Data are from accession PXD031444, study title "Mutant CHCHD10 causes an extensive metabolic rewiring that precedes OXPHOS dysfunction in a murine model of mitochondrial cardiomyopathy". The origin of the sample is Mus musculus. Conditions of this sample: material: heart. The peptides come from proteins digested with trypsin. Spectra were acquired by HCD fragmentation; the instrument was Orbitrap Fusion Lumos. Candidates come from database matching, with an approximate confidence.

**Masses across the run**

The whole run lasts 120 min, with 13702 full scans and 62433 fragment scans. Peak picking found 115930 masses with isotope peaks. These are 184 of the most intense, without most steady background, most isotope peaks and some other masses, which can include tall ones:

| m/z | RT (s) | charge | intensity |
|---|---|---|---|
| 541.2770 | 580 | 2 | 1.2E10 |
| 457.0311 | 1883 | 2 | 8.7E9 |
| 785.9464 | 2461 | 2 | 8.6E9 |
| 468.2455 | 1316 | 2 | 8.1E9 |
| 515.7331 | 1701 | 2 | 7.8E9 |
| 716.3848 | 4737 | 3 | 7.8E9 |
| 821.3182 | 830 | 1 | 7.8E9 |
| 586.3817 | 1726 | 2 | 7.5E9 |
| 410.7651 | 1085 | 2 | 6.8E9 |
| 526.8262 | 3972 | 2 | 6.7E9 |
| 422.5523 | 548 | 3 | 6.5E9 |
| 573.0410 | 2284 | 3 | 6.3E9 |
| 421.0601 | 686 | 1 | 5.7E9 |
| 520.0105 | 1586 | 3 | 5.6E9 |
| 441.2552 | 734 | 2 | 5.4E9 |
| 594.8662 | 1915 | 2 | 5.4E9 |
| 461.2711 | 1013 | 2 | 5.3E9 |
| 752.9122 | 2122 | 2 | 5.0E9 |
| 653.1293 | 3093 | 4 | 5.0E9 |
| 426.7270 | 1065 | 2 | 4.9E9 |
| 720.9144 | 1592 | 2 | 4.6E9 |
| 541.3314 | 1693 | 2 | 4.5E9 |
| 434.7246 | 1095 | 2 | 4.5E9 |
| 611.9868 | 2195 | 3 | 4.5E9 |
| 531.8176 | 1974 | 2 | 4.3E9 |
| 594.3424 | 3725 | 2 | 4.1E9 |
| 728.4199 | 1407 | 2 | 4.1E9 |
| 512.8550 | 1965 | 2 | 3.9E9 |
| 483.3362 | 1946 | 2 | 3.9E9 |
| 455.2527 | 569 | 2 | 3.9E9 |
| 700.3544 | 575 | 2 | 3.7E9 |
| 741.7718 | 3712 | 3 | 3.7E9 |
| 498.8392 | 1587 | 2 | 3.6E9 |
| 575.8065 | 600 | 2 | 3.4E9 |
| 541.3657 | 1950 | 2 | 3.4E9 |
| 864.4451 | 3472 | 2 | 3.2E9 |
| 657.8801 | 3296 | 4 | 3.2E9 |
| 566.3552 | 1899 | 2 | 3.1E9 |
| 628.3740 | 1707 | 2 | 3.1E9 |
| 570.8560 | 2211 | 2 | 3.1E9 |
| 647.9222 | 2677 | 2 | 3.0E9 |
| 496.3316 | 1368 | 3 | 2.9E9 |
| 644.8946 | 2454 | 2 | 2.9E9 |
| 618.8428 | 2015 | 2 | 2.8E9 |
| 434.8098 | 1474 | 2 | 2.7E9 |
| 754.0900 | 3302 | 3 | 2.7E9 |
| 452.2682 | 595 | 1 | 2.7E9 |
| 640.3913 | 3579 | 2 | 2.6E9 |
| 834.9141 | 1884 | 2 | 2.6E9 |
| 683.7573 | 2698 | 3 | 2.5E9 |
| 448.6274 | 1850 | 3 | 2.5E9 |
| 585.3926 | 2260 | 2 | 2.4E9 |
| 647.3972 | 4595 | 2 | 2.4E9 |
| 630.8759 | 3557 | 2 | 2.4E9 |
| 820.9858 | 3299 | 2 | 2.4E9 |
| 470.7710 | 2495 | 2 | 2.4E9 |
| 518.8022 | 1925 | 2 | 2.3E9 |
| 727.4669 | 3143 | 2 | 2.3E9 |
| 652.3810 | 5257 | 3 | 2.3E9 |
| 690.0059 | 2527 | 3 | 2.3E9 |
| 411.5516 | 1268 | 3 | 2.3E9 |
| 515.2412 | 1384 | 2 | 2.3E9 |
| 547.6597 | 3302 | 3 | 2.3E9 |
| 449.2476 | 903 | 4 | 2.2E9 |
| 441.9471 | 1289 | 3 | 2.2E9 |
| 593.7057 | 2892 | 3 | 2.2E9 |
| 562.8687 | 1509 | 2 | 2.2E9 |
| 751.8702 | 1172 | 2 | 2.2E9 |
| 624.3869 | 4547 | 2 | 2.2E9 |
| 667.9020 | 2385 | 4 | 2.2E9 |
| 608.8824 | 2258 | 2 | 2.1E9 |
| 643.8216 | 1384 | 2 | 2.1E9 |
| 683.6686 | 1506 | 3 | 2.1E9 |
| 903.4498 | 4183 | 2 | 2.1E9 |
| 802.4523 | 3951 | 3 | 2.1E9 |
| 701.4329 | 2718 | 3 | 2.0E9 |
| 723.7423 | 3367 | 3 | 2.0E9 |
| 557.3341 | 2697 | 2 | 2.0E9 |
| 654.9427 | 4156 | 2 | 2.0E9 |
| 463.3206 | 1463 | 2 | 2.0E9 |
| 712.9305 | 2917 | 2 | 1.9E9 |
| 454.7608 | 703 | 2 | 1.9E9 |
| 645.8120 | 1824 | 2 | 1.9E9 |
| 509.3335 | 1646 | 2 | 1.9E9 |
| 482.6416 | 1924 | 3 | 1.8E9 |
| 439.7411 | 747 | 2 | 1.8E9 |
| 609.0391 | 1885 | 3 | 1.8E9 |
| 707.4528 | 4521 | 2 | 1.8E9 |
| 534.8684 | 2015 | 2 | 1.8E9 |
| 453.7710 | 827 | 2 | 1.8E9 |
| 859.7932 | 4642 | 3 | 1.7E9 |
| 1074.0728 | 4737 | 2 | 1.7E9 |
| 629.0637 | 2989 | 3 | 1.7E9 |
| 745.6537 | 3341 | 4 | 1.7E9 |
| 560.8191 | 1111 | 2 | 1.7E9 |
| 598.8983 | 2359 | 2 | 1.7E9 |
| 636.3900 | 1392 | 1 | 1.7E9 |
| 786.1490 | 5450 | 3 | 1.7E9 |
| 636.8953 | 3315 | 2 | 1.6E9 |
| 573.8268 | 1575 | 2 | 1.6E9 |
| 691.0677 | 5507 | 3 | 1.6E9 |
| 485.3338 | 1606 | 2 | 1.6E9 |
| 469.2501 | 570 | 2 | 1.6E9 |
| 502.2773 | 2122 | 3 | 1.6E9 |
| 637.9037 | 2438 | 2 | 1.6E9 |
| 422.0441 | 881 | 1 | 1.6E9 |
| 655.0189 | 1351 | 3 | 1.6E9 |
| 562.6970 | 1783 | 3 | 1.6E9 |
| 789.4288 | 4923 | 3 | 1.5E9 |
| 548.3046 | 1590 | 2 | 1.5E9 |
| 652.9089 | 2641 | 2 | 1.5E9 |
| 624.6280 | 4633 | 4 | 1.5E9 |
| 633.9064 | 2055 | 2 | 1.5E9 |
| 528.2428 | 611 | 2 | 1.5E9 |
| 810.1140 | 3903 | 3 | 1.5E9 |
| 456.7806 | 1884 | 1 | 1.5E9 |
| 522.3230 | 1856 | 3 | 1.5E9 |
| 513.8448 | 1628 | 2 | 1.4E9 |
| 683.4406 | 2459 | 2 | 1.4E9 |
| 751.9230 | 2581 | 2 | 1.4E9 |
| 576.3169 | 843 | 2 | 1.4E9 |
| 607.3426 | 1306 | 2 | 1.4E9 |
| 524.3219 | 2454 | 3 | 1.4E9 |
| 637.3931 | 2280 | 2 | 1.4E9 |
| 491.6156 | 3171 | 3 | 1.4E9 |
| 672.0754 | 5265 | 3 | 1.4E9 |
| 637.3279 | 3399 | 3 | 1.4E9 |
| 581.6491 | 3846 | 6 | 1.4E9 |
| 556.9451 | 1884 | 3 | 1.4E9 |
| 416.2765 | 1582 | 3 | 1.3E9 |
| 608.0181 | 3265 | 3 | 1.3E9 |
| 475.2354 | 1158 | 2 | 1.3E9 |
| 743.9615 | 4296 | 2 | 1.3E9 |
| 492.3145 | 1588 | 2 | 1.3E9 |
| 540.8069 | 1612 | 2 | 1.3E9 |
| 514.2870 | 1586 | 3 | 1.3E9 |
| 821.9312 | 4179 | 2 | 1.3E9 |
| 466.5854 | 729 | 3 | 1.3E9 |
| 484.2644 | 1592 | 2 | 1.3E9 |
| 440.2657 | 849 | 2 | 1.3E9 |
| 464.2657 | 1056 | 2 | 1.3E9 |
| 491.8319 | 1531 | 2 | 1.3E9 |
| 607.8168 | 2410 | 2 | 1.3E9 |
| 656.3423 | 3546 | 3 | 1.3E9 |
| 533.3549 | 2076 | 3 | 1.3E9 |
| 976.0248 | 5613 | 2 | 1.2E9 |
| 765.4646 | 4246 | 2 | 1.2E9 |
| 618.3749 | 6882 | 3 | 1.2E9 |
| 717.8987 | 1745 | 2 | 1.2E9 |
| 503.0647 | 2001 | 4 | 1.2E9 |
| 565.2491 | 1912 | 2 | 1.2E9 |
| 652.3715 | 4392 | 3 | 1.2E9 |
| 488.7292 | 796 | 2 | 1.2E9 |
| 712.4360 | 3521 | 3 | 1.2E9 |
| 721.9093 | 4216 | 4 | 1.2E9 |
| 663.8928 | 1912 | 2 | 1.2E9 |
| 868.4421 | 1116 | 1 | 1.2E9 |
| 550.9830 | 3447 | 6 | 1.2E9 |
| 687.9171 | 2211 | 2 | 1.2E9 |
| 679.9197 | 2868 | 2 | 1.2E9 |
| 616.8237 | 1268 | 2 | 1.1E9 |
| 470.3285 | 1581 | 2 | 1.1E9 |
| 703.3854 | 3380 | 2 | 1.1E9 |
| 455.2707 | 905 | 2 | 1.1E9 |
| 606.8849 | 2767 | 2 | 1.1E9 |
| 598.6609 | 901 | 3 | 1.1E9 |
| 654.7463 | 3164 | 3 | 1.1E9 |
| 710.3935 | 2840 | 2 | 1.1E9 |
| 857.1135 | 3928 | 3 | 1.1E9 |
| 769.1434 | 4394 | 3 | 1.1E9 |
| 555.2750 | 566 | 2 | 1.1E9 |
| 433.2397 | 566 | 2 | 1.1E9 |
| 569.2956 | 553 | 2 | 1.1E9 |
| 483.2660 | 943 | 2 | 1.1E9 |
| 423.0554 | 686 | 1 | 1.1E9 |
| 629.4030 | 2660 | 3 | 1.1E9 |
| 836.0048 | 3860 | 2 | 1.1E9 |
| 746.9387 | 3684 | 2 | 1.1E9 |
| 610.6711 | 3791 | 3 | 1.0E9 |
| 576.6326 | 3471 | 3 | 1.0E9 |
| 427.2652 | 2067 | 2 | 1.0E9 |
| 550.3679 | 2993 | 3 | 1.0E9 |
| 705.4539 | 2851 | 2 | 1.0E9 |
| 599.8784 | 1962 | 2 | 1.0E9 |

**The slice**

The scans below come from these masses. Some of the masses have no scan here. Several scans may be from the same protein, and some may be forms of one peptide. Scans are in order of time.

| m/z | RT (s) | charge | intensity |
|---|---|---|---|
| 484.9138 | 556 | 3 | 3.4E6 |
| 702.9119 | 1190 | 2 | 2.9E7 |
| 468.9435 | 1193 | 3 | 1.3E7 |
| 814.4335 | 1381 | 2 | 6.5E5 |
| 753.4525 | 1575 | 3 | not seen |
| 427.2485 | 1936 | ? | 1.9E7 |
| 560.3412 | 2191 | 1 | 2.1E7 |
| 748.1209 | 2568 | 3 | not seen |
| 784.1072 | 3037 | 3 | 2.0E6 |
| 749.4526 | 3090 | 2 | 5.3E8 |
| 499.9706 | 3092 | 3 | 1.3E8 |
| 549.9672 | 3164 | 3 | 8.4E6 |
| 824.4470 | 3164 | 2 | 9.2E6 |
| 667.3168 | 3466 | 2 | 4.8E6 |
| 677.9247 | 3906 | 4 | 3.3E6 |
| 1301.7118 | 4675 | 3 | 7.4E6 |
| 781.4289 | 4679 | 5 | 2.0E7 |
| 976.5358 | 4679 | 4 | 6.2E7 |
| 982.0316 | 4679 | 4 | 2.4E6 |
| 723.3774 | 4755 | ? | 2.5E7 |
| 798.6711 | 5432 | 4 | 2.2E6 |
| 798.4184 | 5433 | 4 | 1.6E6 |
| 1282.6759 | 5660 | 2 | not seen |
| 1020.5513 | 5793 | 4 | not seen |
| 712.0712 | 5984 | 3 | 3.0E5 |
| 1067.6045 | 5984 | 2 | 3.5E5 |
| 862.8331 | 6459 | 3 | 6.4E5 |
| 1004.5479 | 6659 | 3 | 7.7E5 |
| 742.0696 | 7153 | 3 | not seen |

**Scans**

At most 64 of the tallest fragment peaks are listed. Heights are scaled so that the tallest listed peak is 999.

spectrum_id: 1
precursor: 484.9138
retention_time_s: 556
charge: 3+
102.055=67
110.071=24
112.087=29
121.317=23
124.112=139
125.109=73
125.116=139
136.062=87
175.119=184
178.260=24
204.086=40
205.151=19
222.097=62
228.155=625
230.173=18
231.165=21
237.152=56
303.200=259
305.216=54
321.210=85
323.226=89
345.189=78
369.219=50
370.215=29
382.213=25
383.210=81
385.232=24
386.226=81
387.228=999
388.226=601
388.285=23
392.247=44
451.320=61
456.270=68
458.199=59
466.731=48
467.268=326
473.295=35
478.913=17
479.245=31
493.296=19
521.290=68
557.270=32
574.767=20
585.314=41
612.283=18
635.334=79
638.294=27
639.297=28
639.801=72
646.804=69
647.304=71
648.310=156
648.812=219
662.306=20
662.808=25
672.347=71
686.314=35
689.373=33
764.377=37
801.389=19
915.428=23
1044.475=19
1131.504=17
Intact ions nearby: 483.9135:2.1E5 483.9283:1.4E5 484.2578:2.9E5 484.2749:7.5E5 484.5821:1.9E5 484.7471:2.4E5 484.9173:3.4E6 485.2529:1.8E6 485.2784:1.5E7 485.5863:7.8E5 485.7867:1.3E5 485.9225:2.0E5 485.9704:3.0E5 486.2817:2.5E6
What each peak is: 175.119 = y1, 473.295 = y4, 237.152 = y4^2, 689.373 = y6, 345.189 = y6^2, 466.731 = y8^2, 392.247 = b1, 521.290 = b2, 635.334 = b3, 764.377 = b4, 385.232 = y3-17, 456.270 = y4-17, 585.314 = y5-17, 672.347 = y6-17, 801.389 = y7-17, 915.428 = y8-17, 1044.475 = y9-17, 493.296 = a2, 478.913 = p-18^3, 479.245 = p-17^3, 102.055 = Imm-E, 112.087 = Imm-R-17, 305.216 = whole tag
Top candidate: [TMTpro]-SENESEAARR - 90%

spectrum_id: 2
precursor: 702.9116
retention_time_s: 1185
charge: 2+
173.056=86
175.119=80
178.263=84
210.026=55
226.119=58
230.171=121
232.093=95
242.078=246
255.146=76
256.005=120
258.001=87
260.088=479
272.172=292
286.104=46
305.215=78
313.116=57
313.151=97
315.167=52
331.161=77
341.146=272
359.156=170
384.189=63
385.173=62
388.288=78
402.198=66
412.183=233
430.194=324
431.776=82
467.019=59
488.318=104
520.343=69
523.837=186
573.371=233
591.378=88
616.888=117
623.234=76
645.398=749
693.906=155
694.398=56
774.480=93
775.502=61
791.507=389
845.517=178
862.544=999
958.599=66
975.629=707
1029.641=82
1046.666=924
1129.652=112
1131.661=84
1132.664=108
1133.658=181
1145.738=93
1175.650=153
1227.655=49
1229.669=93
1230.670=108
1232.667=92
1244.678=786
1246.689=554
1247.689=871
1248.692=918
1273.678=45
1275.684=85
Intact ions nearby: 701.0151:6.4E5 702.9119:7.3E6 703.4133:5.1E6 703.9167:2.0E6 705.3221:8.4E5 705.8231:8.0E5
What each peak is: 175.119 = y1, 272.172 = y2, 791.507 = y4, 862.544 = y5, 431.776 = y5^2, 975.629 = y6, 488.318 = y6^2, 1046.666 = y7, 523.837 = y7^2, 1145.738 = y8, 573.371 = y8^2, 616.888 = y9^2, 645.398 = y10^2, 173.056 = b2, 260.088 = b3, 359.156 = b4, 430.194 = b5, 1133.658 = b9, 255.146 = y2-17, 774.480 = y4-17, 845.517 = y5-17, 958.599 = y6-17, 1029.641 = y7-17, 242.078 = b3-18, 341.146 = b4-18, 412.183 = b5-18, 232.093 = a3, 331.161 = a4, 402.198 = a5, 693.906 = p-18^2, 694.398 = p-17^2, 315.167 = int. GSVA, 520.343 = int. SK[TMTpro], 591.378 = int. ASK[TMTpro], 305.215 = whole tag
Top candidate: DGSVAIASK[TMTpro]PR - 99%

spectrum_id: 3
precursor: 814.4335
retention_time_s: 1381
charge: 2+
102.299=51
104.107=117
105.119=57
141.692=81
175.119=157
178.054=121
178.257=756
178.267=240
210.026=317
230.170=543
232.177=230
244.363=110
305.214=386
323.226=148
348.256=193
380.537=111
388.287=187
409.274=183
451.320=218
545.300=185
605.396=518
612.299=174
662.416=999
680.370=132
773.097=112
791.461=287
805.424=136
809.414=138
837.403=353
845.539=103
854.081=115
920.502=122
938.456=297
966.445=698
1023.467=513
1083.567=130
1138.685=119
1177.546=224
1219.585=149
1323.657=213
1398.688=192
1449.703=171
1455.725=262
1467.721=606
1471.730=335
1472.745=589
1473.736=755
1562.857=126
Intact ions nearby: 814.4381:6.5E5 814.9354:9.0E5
What each peak is: 451.320 = y1, 605.396 = y3, 662.416 = y4, 791.461 = y5, 920.502 = y6, 1083.567 = y7, 545.300 = b2, 837.403 = b4, 966.445 = b5, 1023.467 = b6, 1177.546 = b8, 1219.585 = y8-17, 680.370 = a3, 809.414 = a4, 938.456 = a5, 805.424 = p-18^2, 305.214 = whole tag
Top candidate: [TMTpro]-SH[Oxidation]YEEGPGK[TMTpro] - 75%

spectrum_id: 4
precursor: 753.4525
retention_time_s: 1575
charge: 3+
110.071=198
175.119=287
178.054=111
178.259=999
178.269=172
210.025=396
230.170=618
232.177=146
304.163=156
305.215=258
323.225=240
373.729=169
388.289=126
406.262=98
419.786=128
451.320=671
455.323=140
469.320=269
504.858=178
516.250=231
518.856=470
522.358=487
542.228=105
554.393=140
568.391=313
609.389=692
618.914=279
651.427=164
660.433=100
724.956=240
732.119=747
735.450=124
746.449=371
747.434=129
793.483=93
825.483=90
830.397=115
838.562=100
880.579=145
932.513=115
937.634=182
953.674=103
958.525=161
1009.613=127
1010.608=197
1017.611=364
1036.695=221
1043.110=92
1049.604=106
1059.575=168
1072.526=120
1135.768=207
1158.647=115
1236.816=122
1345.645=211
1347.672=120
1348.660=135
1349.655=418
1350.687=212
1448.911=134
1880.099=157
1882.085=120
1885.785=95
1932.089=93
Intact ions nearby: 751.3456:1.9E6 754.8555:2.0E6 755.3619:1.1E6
What each peak is: 451.320 = y1, 522.358 = y2, 609.389 = y3, 746.449 = y4, 373.729 = y4^2, 406.262 = b1, 838.562 = b2, 419.786 = b2^2, 937.634 = b3, 469.320 = b3^2, 1036.695 = b4, 518.856 = b4^2, 1135.768 = b5, 568.391 = b5^2, 1236.816 = b6, 618.914 = b6^2, 825.483 = b9^2, 958.525 = y6-64, 1059.575 = y7-64, 1158.647 = y8-64, 732.119 = p-64^3, 110.071 = Imm-H, 305.215 = whole tag
Top candidate: [TMTpro]-TK[TMTpro]VVVTM[Oxidation]EHSAK[TMTpro] - 99%

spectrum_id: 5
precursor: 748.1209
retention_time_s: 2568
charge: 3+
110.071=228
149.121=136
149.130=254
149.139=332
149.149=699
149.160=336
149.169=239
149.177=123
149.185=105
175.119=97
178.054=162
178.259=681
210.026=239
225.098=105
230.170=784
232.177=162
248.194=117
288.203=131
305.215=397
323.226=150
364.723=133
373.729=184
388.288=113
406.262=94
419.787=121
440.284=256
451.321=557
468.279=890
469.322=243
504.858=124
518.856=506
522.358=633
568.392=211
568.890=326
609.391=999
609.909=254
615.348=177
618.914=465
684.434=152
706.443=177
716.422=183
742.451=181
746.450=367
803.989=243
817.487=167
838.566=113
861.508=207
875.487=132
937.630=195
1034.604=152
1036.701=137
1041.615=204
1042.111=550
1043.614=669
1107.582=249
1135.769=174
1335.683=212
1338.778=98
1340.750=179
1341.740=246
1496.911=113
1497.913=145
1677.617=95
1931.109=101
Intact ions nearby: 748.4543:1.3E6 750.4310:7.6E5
Relative to scan 4, this peptide measures about 15.99 Da lighter. Shared peaks include that scan's b5, b5^2, b6^2, y1, y2, y3, y4 and y4^2. Shifted by that mass, divided by the ion's charge: that scan's b9^2 to 817.487.
What each peak is: 451.321 = y1, 522.358 = y2, 609.391 = y3, 746.450 = y4, 373.729 = y4^2, 875.487 = y5, 1107.582 = y7, 406.262 = b1, 838.566 = b2, 419.787 = b2^2, 937.630 = b3, 469.322 = b3^2, 1036.701 = b4, 518.856 = b4^2, 1135.769 = b5, 568.392 = b5^2, 618.914 = b6^2, 684.434 = b7^2, 1496.911 = b8, 817.487 = b9^2, 364.723 = y4-18^2, 609.909 = b6-18^2, 742.451 = p-17^3, 110.071 = Imm-H, 305.215 = whole tag, 1497.913 = b8 M+1
Top candidate: [TMTpro]-TK[TMTpro]VVVTMEHSAK[TMTpro] - 99%

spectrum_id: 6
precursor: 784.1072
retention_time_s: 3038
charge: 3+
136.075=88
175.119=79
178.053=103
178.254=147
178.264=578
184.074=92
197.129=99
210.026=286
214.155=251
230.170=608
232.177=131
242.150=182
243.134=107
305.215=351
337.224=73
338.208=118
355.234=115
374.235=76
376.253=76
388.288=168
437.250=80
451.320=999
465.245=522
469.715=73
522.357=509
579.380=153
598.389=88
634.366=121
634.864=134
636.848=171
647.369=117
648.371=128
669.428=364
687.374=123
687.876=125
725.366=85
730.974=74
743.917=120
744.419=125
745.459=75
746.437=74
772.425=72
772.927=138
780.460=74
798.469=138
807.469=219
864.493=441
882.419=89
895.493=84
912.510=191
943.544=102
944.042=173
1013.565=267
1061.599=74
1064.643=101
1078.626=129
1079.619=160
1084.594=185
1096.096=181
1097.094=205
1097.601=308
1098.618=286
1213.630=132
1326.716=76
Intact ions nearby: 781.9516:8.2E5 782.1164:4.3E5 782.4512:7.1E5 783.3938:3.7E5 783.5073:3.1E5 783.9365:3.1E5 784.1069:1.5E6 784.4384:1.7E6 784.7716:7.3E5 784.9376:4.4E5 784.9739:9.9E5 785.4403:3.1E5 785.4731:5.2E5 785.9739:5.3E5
What each peak is: 451.320 = y1, 579.380 = y2, 807.469 = y4, 864.493 = y5, 1078.626 = y7, 943.544 = y11^2, 465.245 = b1, 725.366 = b3, 636.848 = b5^2, 687.374 = b6^2, 743.917 = b7^2, 772.425 = b8^2, 1061.599 = y7-17, 437.250 = a1, 136.075 = Imm-Y, 305.215 = whole tag, 687.876 = b6^2 M+1, 744.419 = b7^2 M+1, 944.042 = y11^2 M+1
Top candidate: [TMTpro]-C[Carbamidomethyl]PYK[TMTpro]DTLGPMQK[TMTpro] - 99%

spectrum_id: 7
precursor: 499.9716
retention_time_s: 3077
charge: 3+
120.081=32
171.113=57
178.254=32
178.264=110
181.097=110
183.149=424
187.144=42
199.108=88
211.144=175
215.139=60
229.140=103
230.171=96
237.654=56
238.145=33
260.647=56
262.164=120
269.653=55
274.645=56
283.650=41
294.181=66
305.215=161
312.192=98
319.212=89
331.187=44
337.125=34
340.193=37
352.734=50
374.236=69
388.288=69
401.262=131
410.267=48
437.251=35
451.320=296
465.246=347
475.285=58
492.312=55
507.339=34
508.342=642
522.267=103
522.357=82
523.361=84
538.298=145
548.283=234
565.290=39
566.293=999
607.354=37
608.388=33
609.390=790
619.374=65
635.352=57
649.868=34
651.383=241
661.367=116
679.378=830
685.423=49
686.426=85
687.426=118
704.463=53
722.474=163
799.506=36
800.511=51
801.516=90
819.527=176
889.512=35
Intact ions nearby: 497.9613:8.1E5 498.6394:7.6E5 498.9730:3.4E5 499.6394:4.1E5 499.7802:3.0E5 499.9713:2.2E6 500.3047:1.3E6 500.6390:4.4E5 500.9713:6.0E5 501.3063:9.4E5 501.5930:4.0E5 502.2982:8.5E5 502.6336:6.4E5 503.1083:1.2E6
What each peak is: 451.320 = y1, 508.342 = y2, 609.390 = y3, 722.474 = y4, 819.527 = y5, 410.267 = y5^2, 465.246 = b1, 566.293 = b2, 679.378 = b3, 889.512 = b5, 704.463 = y4-18, 352.734 = y4-18^2, 801.516 = y5-18, 401.262 = y5-18^2, 548.283 = b2-18, 661.367 = b3-18, 437.251 = a1, 538.298 = a2, 651.383 = a3, 183.149 = int. LP-28, 187.144 = int. TL-28, 211.144 = int. LP, 215.139 = int. TL, 294.181 = int. TLP-18, 312.192 = int. TLP, 305.215 = whole tag
Top candidate: [TMTpro]-C[Carbamidomethyl]TLPLTGK[TMTpro] - 99%

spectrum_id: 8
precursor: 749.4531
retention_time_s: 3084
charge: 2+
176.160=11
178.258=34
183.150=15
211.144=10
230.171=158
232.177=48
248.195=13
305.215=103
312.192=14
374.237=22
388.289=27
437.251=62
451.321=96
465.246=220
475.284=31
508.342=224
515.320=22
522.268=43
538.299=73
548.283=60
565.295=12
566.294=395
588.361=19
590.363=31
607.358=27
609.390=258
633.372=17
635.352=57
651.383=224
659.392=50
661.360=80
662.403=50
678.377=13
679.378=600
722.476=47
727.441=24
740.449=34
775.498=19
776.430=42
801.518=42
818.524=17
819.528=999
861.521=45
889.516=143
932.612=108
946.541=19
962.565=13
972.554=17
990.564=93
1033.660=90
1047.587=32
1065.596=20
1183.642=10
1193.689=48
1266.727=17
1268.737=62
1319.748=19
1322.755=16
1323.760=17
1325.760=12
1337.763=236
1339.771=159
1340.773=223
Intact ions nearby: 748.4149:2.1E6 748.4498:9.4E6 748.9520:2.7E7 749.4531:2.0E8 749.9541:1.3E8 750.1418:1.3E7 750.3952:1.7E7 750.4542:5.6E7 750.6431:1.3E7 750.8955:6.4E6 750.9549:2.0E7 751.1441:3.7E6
Same neutral mass as scan 7, in a different charge state and at about the same time. The peaks in common include scan 7's b2, b3, b5, y1, y2, y3, y4 and y5.
What each peak is: 451.321 = y1, 508.342 = y2, 609.390 = y3, 722.476 = y4, 819.528 = y5, 932.612 = y6, 1033.660 = y7, 465.246 = b1, 566.294 = b2, 679.378 = b3, 776.430 = b4, 889.516 = b5, 990.564 = b6, 1047.587 = b7, 801.518 = y5-18, 548.283 = b2-18, 972.554 = b6-18, 437.251 = a1, 538.299 = a2, 651.383 = a3, 861.521 = a5, 962.565 = a6, 740.449 = p-18^2, 183.150 = int. LP-28, 211.144 = int. LP, 312.192 = int. TLP, 305.215 = whole tag
Top candidate: [TMTpro]-C[Carbamidomethyl]TLPLTGK[TMTpro] - 99%

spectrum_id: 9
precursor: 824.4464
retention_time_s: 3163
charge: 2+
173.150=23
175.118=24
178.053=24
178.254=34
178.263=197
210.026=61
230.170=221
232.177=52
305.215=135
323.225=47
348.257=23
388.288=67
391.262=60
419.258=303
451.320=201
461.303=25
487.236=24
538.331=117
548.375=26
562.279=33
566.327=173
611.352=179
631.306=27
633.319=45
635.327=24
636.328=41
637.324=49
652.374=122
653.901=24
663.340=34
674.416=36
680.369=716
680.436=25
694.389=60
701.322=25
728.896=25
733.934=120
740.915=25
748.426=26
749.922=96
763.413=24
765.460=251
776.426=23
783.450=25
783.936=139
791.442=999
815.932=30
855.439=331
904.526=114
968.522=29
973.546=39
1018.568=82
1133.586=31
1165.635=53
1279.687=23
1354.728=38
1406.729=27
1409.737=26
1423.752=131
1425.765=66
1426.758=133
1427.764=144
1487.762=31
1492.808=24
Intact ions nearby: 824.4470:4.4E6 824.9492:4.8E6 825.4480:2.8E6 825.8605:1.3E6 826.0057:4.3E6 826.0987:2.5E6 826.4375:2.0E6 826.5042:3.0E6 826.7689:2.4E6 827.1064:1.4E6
What each peak is: 451.320 = y1, 611.352 = y2, 855.439 = y4, 968.522 = y5, 419.258 = b1, 566.327 = b2, 680.369 = b3, 694.389 = y3-64, 791.442 = y4-64, 904.526 = y5-64, 1018.568 = y6-64, 1165.635 = y7-64, 663.340 = b3-17, 776.426 = b4-17, 973.546 = b6-64, 391.262 = a1, 538.331 = a2, 652.374 = a3, 815.932 = p-17^2, 305.215 = whole tag
Top candidate: [TMTpro]-NFNLPM[Oxidation]C[Carbamidomethyl]K[TMTpro] - 99%

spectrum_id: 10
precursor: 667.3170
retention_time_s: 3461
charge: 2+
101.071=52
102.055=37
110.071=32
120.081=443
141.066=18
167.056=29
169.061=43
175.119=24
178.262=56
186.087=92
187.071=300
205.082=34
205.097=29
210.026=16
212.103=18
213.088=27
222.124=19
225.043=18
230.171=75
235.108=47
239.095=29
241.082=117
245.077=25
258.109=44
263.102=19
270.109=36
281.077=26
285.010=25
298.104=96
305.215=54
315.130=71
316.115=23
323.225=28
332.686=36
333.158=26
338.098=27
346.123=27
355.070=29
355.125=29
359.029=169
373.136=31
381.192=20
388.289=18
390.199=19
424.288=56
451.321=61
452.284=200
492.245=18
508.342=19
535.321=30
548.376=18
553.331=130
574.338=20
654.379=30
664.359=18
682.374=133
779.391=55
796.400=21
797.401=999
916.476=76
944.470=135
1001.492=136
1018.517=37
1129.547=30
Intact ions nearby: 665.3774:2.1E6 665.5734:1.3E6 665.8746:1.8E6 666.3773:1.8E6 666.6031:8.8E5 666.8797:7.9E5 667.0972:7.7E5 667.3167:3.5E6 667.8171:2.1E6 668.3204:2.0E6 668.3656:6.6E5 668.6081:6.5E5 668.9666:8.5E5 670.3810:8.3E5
What each peak is: 205.082 = y2, 452.284 = b1, 553.331 = b2, 682.374 = b3, 797.401 = b4, 944.470 = b5, 1001.492 = b6, 1129.547 = b7, 187.071 = y2-18, 315.130 = y3-18, 316.115 = y3-17, 373.136 = y4-17, 535.321 = b2-18, 664.359 = b3-18, 779.391 = b4-18, 424.288 = a1, 654.379 = a3, 916.476 = a5, 186.087 = int. GQ, 205.097 = int. FG, 235.108 = int. DF-28, 245.077 = int. ED, 258.109 = int. QE, 263.102 = int. DF, 333.158 = int. FGQ, 346.123 = int. TED, 101.071 = Imm-Q, 102.055 = Imm-E, 120.081 = Imm-F, 305.215 = whole tag
Top candidate: [TMTpro]-FTEDFGQEG - 99%

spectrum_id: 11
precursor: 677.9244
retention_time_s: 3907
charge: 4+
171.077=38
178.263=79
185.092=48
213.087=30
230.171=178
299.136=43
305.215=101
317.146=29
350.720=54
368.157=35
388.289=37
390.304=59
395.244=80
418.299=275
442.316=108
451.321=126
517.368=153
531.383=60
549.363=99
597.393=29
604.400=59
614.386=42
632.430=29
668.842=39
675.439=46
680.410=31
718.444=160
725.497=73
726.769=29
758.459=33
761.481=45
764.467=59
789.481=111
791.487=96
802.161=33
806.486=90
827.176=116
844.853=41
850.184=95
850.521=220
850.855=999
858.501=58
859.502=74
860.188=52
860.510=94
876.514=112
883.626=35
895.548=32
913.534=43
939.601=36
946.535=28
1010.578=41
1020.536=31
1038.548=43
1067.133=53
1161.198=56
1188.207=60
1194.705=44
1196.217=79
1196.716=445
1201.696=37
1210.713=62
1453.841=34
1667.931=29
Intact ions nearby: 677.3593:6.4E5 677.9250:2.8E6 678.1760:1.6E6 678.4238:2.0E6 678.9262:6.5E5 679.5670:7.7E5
What each peak is: 451.321 = y1, 883.626 = y2, 442.316 = y2^2, 549.363 = y4^2, 680.410 = y6^2, 758.459 = y8^2, 726.769 = y11^3, 764.467 = y12^3, 418.299 = b1, 531.383 = b2, 632.430 = b3, 761.481 = b4, 597.393 = b5^2, 675.439 = b7^2, 806.486 = b9^2, 913.534 = b11^2, 390.304 = a1, 718.444 = int. EK[TMTpro]GV, 305.215 = whole tag
Top candidate: [TMTpro]-IITEK[TMTpro]GVFDVDK[TMTpro]K[TMTpro] - 99%

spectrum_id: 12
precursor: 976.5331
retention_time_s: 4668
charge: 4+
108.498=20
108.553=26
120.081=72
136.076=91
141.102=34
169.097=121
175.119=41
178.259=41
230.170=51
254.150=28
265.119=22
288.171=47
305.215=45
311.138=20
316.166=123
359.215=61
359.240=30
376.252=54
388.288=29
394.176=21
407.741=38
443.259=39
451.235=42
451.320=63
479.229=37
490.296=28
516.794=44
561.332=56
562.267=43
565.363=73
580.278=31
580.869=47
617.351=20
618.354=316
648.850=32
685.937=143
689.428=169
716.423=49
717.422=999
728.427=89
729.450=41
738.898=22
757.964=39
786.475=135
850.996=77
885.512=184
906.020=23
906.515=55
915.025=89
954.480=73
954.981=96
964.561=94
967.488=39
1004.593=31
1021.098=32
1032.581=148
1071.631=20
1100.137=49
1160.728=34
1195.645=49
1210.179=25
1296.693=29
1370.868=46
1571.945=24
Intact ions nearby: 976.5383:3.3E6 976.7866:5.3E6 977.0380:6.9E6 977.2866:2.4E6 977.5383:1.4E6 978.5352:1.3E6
What each peak is: 451.320 = y1, 565.363 = y2, 728.427 = y3, 1160.728 = y4, 580.869 = y4^2, 1370.868 = y6, 685.937 = y6^2, 729.450 = y7^2, 757.964 = y8^2, 1571.945 = y9, 786.475 = y9^2, 850.996 = y10^2, 915.025 = y11^2, 964.561 = y12^2, 1021.098 = y13^2, 1071.631 = y14^2, 1100.137 = y15^2, 1210.179 = y17^2, 376.252 = b1, 490.296 = b3, 561.332 = b4, 618.354 = b5, 717.422 = b6, 885.512 = b8, 1032.581 = b9, 1195.645 = b10, 1296.693 = b11, 906.020 = y11-18^2, 906.515 = y11-17^2, 689.428 = a6, 1004.593 = a9, 141.102 = int. PA-28, 169.097 = int. PA, 254.150 = int. GVP, 265.119 = int. YT, 311.138 = int. FY, 316.166 = int. PAF, 479.229 = int. PAFY, 580.278 = int. PAFYT, 120.081 = Imm-F, 136.076 = Imm-Y, 305.215 = whole tag
Top candidate: [TMTpro]-AGGAGVPAFYTSTGYGTLVQEGGSPIK[TMTpro]YNK[TMTpro] - 99%

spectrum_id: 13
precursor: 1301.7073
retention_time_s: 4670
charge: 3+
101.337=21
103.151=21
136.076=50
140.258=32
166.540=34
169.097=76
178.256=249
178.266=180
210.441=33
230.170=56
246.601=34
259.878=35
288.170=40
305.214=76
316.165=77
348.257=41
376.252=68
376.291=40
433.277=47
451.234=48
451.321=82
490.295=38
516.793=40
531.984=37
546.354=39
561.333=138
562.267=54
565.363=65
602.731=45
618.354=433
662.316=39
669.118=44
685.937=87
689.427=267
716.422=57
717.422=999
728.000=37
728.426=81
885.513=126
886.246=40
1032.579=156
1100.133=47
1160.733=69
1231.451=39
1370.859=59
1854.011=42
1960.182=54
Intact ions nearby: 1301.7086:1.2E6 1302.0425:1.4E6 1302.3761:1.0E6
The same neutral mass as scan 12, at another charge and at about the same time. Shared peaks include that scan's b9, y1, y2, y3, y4, y6, y6^2 and y15^2.
What each peak is: 451.321 = y1, 565.363 = y2, 728.426 = y3, 1160.733 = y4, 1370.859 = y6, 685.937 = y6^2, 1100.133 = y15^2, 376.252 = b1, 433.277 = b2, 490.295 = b3, 561.333 = b4, 618.354 = b5, 717.422 = b6, 885.513 = b8, 1032.579 = b9, 348.257 = a1, 689.427 = a6, 169.097 = int. PA, 316.165 = int. PAF, 136.076 = Imm-Y, 305.214 = whole tag
Top candidate: [TMTpro]-AGGAGVPAFYTSTGYGTLVQEGGSPIK[TMTpro]YNK[TMTpro] - 90%

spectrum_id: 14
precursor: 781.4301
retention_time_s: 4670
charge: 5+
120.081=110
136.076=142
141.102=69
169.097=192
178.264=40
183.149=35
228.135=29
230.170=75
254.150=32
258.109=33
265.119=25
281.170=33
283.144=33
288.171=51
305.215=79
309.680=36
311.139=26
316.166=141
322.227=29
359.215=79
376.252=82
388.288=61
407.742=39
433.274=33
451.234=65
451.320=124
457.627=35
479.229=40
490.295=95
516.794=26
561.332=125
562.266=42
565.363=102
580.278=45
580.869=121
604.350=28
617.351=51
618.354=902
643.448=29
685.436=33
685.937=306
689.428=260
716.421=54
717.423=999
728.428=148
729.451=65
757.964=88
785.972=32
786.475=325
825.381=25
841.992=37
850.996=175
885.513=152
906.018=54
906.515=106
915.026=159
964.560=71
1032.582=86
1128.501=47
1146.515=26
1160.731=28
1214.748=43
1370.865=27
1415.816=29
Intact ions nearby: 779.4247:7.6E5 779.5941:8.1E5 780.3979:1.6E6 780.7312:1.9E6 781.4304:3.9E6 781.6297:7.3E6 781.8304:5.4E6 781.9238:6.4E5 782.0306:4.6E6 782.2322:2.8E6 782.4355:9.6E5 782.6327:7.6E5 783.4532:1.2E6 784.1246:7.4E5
Same neutral mass as scan 12, at another charge and at about the same time. The peaks in common include that scan's y6, y6^2, y7^2, y8^2, y9^2, y10^2, y11^2 and y12^2.
What each peak is: 451.320 = y1, 565.363 = y2, 728.428 = y3, 1160.731 = y4, 580.869 = y4^2, 1370.865 = y6, 685.937 = y6^2, 457.627 = y6^3, 729.451 = y7^2, 757.964 = y8^2, 786.475 = y9^2, 850.996 = y10^2, 915.026 = y11^2, 964.560 = y12^2, 376.252 = b1, 433.274 = b2, 490.295 = b3, 561.332 = b4, 618.354 = b5, 717.423 = b6, 885.513 = b8, 1032.582 = b9, 841.992 = y10-18^2, 906.018 = y11-18^2, 906.515 = y11-17^2, 689.428 = a6, 141.102 = int. PA-28, 169.097 = int. PA, 228.135 = int. VQ, 254.150 = int. GVP, 258.109 = int. QE, 265.119 = int. YT, 283.144 = int. FY-28, 311.139 = int. FY, 316.166 = int. PAF, 479.229 = int. PAFY, 580.278 = int. PAFYT, 643.448 = int. PIK[TMTpro], 120.081 = Imm-F, 136.076 = Imm-Y, 305.215 = whole tag
Top candidate: [TMTpro]-AGGAGVPAFYTSTGYGTLVQEGGSPIK[TMTpro]YNK[TMTpro] - 99%

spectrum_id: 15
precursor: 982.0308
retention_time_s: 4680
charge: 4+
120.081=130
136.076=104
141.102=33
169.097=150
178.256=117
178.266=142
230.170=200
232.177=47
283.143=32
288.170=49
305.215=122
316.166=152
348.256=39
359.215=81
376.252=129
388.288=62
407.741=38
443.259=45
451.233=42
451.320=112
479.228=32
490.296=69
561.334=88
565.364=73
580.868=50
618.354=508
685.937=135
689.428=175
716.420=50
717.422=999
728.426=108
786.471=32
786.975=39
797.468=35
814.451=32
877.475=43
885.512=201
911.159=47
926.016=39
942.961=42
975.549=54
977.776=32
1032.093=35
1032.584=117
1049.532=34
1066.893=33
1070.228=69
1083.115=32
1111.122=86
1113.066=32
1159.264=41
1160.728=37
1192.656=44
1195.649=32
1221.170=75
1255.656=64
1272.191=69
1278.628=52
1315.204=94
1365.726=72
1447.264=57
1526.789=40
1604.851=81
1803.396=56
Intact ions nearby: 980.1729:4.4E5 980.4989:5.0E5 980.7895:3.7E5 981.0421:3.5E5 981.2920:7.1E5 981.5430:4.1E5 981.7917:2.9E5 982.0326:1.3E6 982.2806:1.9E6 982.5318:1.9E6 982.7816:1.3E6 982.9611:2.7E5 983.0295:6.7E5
Against scan 14, the neutral mass is about 21.98 Da heavier. The peaks in common include that scan's b9, y1, y2, y3, y4, y4^2, y6^2 and y9^2. Moved by the same mass, divided by the ion's charge: scan 14's y11^2 to 926.016, y12^2 to 975.549.
What each peak is: 451.320 = y1, 565.364 = y2, 728.426 = y3, 1160.728 = y4, 580.868 = y4^2, 685.937 = y6^2, 786.471 = y9^2, 926.016 = y11^2, 975.549 = y12^2, 1032.093 = y13^2, 1111.122 = y15^2, 1192.656 = y16^2, 1221.170 = y17^2, 814.451 = y17^3, 1315.204 = y19^2, 1365.726 = y20^2, 1447.264 = y21^2, 1604.851 = y24^2, 1070.228 = y24^3, 376.252 = b1, 490.296 = b3, 561.334 = b4, 618.354 = b5, 717.422 = b6, 885.512 = b8, 1032.584 = b9, 1195.649 = b10, 348.256 = a1, 689.428 = a6, 977.776 = p-17^4, 141.102 = int. PA-28, 169.097 = int. PA, 316.166 = int. PAF, 479.228 = int. PAFY, 120.081 = Imm-F, 136.076 = Imm-Y, 305.215 = whole tag, 786.975 = y9^2 M+1
Top candidate: [TMTpro]-AGGAGVPAFYTSTGYGTLVQEGGSPIK[TMTpro]YNK[TMTpro] plus a sodium ion in place of a proton (+21.982 Da), site not determined - 90%

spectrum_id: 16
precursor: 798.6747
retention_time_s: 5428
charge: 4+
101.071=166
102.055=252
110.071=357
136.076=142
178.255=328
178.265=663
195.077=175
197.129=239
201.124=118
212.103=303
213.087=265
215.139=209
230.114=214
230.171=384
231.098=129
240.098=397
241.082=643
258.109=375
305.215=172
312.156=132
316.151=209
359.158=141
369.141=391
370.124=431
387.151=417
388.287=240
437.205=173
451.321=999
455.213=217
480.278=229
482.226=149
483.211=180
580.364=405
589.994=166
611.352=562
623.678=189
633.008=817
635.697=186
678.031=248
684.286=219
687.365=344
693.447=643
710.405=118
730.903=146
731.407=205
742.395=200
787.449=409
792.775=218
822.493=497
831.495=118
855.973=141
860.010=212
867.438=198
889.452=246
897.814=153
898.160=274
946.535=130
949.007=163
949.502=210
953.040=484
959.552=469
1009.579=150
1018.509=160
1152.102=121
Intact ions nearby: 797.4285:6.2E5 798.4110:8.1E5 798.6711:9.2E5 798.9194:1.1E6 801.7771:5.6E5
What each peak is: 451.321 = y1, 611.352 = y2, 742.395 = y3, 889.452 = y4, 1018.509 = y5, 867.438 = b4, 730.903 = b9^2, 787.449 = b10^2, 855.973 = b11^2, 589.994 = b12^3, 949.007 = b13^2, 633.008 = b13^3, 687.365 = b14^3, 102.055 = Imm-E, 110.071 = Imm-H, 136.076 = Imm-Y, 305.215 = whole tag, 731.407 = b9^2 M+1, 949.502 = b13^2 M+1
Top candidate: [TMTpro]-WNFDNRPLILHGEYIEFMC[Carbamidomethyl]K[TMTpro] at M+1 - 90%

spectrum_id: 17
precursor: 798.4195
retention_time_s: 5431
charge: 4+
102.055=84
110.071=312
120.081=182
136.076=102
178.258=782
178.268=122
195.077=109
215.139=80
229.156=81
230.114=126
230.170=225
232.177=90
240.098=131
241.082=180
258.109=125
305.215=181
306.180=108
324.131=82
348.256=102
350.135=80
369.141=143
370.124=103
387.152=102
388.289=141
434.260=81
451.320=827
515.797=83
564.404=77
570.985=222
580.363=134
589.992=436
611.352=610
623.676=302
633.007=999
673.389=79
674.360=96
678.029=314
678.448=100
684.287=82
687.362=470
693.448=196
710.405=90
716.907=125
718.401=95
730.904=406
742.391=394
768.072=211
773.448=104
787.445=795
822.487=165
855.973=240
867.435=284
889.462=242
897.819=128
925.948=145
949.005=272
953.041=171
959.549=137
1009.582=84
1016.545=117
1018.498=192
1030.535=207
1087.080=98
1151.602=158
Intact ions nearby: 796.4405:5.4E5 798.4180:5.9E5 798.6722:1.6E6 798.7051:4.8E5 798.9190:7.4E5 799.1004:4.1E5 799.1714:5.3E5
What each peak is: 451.320 = y1, 611.352 = y2, 306.180 = y2^2, 742.391 = y3, 889.462 = y4, 1018.498 = y5, 867.435 = b4, 674.360 = b8^2, 730.904 = b9^2, 787.445 = b10^2, 855.973 = b11^2, 570.985 = b11^3, 589.992 = b12^3, 949.005 = b13^2, 633.007 = b13^3, 1030.535 = b14^2, 687.362 = b14^3, 1087.080 = b15^2, 1151.602 = b16^2, 768.072 = b16^3, 324.131 = int. HGE, 350.135 = int. GEY, 102.055 = Imm-E, 110.071 = Imm-H, 120.081 = Imm-F, 136.076 = Imm-Y, 305.215 = whole tag
Top candidate: [TMTpro]-WNFDNRPLILHGEYIEFMC[Carbamidomethyl]K[TMTpro] - 99%

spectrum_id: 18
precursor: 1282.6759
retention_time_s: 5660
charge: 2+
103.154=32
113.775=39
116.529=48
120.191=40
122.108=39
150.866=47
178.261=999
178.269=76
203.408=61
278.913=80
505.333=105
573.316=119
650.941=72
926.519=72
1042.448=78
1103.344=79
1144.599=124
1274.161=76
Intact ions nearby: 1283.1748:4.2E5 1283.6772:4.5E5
What each peak is: 573.316 = y5, 1144.599 = y11, 505.333 = b2, 1274.161 = p-17^2
Top candidate: [TMTpro]-LSLQNC[Carbamidomethyl]GLTEAGC[Carbamidomethyl]GILPGMLR - 60%

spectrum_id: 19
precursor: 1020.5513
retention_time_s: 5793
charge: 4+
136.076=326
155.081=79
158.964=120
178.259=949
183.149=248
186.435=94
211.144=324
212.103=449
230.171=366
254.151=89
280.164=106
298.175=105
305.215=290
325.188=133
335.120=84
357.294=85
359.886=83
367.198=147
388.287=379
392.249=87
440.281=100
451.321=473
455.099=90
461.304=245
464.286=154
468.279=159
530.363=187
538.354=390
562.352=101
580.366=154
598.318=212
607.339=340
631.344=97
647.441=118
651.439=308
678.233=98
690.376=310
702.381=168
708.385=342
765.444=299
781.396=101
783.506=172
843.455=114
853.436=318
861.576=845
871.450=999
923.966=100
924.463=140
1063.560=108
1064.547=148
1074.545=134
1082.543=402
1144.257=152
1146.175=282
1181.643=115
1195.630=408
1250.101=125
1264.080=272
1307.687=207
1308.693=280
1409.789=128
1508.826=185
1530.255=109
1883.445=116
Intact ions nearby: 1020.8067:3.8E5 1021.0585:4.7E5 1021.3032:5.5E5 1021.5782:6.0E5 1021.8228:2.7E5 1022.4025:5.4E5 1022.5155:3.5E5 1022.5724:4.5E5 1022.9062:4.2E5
What each peak is: 451.321 = y1, 538.354 = y2, 651.439 = y3, 861.576 = y5, 647.441 = y6^2, 468.279 = b1, 631.344 = b2, 702.381 = b3, 781.396 = b10^2, 923.966 = b13^2, 440.281 = a1, 136.076 = Imm-Y, 305.215 = whole tag, 924.463 = b13^2 M+1
Top candidate: [TMTpro]-YYAVNFPMRDGIDDESYGQIFK[TMTpro]PIISK[TMTpro] - 90%

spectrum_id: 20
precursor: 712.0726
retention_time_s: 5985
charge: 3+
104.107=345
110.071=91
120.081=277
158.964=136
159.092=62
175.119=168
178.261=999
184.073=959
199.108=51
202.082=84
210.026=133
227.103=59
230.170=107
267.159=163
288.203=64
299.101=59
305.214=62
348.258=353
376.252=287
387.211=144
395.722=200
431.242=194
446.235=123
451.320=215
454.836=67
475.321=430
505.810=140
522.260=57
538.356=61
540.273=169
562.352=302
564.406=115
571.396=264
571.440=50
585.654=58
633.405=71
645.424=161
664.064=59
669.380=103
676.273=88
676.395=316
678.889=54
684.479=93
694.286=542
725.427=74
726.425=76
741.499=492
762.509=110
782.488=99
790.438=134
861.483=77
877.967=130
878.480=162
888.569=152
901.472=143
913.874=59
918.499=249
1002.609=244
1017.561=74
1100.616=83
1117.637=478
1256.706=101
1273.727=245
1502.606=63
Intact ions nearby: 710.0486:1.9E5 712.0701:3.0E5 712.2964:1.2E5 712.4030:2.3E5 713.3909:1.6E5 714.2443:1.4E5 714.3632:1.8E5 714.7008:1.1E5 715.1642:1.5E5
What each peak is: 175.119 = y1, 288.203 = y2, 571.396 = y5, 684.479 = y6, 741.499 = y7, 888.569 = y8, 1002.609 = y9, 1117.637 = y10, 1273.727 = y12, 376.252 = b1, 475.321 = b2, 562.352 = b3, 676.395 = b4, 790.438 = b5, 861.483 = b6, 918.499 = b7, 1017.561 = b8, 1100.616 = y10-17, 1256.706 = y12-17, 901.472 = b7-17, 348.258 = a1, 184.073 = int. SN-18, 202.082 = int. SN, 120.081 = Imm-F, 305.214 = whole tag
Top candidate: [TMTpro]-AVSNNAGVDNFGLGLLLR - 99%

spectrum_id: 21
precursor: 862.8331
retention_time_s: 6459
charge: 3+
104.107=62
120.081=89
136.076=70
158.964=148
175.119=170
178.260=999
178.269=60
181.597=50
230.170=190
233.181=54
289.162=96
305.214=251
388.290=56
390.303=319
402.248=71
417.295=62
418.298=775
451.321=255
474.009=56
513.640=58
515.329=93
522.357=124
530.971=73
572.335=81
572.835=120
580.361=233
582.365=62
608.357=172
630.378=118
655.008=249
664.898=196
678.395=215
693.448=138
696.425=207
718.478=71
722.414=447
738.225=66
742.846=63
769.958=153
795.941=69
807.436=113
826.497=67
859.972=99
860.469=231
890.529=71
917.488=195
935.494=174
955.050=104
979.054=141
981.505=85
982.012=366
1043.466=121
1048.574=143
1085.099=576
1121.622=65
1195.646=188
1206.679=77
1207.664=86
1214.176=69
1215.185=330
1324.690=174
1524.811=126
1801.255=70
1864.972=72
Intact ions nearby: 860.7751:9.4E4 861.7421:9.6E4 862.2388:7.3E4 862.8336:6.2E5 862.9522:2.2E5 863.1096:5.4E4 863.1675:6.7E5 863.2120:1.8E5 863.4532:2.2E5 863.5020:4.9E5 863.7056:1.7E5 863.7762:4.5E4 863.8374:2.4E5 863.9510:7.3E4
What each peak is: 175.119 = y1, 289.162 = y2, 402.248 = y3, 515.329 = y4, 678.395 = y5, 807.436 = y6, 935.494 = y7, 1048.574 = y8, 1195.646 = y9, 1324.690 = y10, 1524.811 = y12, 979.054 = y13^2, 1085.099 = y15^2, 418.298 = b1, 630.378 = b3, 582.365 = b5^2, 696.425 = b7^2, 769.958 = b8^2, 826.497 = b9^2, 890.529 = b10^2, 955.050 = b11^2, 1206.679 = b15^2, 917.488 = y7-18, 390.303 = a1, 120.081 = Imm-F, 136.076 = Imm-Y, 305.214 = whole tag
Top candidate: [TMTpro]-LPDK[TMTpro]TVEFLQEYIINR - 99%

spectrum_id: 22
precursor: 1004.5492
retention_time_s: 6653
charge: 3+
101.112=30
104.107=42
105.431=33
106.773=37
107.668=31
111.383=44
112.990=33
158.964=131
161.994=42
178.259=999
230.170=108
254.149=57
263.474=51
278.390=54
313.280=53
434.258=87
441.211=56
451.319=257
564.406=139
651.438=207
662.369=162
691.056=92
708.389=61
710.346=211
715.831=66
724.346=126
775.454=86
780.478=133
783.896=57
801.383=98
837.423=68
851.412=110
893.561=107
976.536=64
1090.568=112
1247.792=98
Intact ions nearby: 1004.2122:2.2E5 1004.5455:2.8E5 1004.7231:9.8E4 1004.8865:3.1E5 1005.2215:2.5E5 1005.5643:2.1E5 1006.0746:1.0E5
What each peak is: 451.319 = y1, 564.406 = y2, 651.438 = y3, 780.478 = y4, 893.561 = y5, 1247.792 = y8, 434.258 = b1, 662.369 = b3, 775.454 = b4, 976.536 = b6, 1090.568 = b7, 254.149 = int. PGV
Top candidate: [TMTpro]-ELDLSNNC[Carbamidomethyl]M[Oxidation]GGPGVLQLLESLK[TMTpro] - 90%

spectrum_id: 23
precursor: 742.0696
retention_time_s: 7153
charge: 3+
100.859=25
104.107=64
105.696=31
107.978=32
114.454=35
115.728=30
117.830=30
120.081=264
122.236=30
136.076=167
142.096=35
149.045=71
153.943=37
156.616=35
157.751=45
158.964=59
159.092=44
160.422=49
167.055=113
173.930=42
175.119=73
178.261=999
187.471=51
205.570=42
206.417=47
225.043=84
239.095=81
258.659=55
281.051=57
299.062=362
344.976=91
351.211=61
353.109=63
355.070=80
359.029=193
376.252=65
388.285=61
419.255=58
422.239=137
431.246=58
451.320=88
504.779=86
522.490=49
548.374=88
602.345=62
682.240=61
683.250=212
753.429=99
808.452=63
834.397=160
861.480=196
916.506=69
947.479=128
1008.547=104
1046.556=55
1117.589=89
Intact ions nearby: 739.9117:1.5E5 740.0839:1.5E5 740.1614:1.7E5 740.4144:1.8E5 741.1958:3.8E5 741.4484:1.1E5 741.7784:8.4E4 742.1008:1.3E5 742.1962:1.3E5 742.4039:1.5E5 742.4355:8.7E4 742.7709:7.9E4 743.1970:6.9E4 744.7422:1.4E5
What each peak is: 175.119 = y1, 834.397 = y7, 947.479 = y8, 1046.556 = y9, 1117.589 = y10, 419.255 = b1, 861.480 = b5, 1008.547 = b6, 120.081 = Imm-F
Top candidate: [TMTpro]-NPPTFFVAVLTDINSER - 99%

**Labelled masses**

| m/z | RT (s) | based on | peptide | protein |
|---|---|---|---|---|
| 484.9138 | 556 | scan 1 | [TMTpro]-SENESEAARR | Vps4b |
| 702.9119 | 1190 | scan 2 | DGSVAIASK[TMTpro]PR | Oxct1 |
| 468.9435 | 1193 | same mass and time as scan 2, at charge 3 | DGSVAIASK[TMTpro]PR | Oxct1 |
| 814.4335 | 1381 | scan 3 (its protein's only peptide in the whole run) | [TMTpro]-SH[Oxidation]YEEGPGK[TMTpro] (uncertain) | Cox7c, if the peptide is right (rests on one peptide) |
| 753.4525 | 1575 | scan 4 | [TMTpro]-TK[TMTpro]VVVTM[Oxidation]EHSAK[TMTpro] | Oxct1 |
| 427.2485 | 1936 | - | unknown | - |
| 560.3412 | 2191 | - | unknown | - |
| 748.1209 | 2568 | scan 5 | [TMTpro]-TK[TMTpro]VVVTMEHSAK[TMTpro] | Oxct1 |
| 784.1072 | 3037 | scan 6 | [TMTpro]-C[Carbamidomethyl]PYK[TMTpro]DTLGPMQK[TMTpro] | Eif3g |
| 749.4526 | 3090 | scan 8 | [TMTpro]-C[Carbamidomethyl]TLPLTGK[TMTpro] | Oxct1 |
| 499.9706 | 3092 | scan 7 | [TMTpro]-C[Carbamidomethyl]TLPLTGK[TMTpro] | Oxct1 |
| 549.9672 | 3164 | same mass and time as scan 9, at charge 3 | [TMTpro]-NFNLPM[Oxidation]C[Carbamidomethyl]K[TMTpro] | Oxct1 |
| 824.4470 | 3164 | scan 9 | [TMTpro]-NFNLPM[Oxidation]C[Carbamidomethyl]K[TMTpro] | Oxct1 |
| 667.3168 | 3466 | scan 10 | [TMTpro]-FTEDFGQEG | Vps4b |
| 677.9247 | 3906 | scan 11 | [TMTpro]-IITEK[TMTpro]GVFDVDK[TMTpro]K[TMTpro] | Oxct1 |
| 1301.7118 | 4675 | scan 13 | [TMTpro]-AGGAGVPAFYTSTGYGTLVQEGGSPIK[TMTpro]YNK[TMTpro] | Oxct1 |
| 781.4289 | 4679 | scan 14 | [TMTpro]-AGGAGVPAFYTSTGYGTLVQEGGSPIK[TMTpro]YNK[TMTpro] | Oxct1 |
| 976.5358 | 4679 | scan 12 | [TMTpro]-AGGAGVPAFYTSTGYGTLVQEGGSPIK[TMTpro]YNK[TMTpro] | Oxct1 |
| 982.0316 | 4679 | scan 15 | [TMTpro]-AGGAGVPAFYTSTGYGTLVQEGGSPIK[TMTpro]YNK[TMTpro] + a sodium ion in place of a proton (+21.982 Da) (site open) | Oxct1 |
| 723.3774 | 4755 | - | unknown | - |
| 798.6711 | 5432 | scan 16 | [TMTpro]-WNFDNRPLILHGEYIEFMC[Carbamidomethyl]K[TMTpro] at M+1 | F13b |
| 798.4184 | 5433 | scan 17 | [TMTpro]-WNFDNRPLILHGEYIEFMC[Carbamidomethyl]K[TMTpro] | F13b |
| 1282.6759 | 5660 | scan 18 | [TMTpro]-LSLQNC[Carbamidomethyl]GLTEAGC[Carbamidomethyl]GILPGMLR (uncertain) | Rnh1, if the peptide is right |
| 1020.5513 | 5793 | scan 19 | [TMTpro]-YYAVNFPMRDGIDDESYGQIFK[TMTpro]PIISK[TMTpro] | Hdac2 |
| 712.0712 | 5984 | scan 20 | [TMTpro]-AVSNNAGVDNFGLGLLLR | Oxct1 |
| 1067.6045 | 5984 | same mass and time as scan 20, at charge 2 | [TMTpro]-AVSNNAGVDNFGLGLLLR | Oxct1 |
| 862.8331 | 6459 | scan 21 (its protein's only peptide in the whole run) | [TMTpro]-LPDK[TMTpro]TVEFLQEYIINR | Akap8 (rests on one peptide) |
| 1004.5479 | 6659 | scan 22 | [TMTpro]-ELDLSNNC[Carbamidomethyl]M[Oxidation]GGPGVLQLLESLK[TMTpro] | Rnh1 |
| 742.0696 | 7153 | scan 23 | [TMTpro]-NPPTFFVAVLTDINSER | Sbf1 |

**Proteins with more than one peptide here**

- Scans 1 and 10: 2 peptides of Vacuolar protein sorting-associated protein 4B (Vps4b, P46467). These scans cover residues 244-253 and 436-444 of its 444 residues.
- Scans 2, 4, 5, 7, 8, 9, 11, 12, 13, 14, 15 and 20: 7 peptides of Succinyl-CoA:3-ketoacid coenzyme A transferase 1, mitochondrial (Oxct1, Q9D0K2). These scans cover residues 87-104, 147-187, 229-236, 435-446, 456-463 and 469-481 of its 520 residues.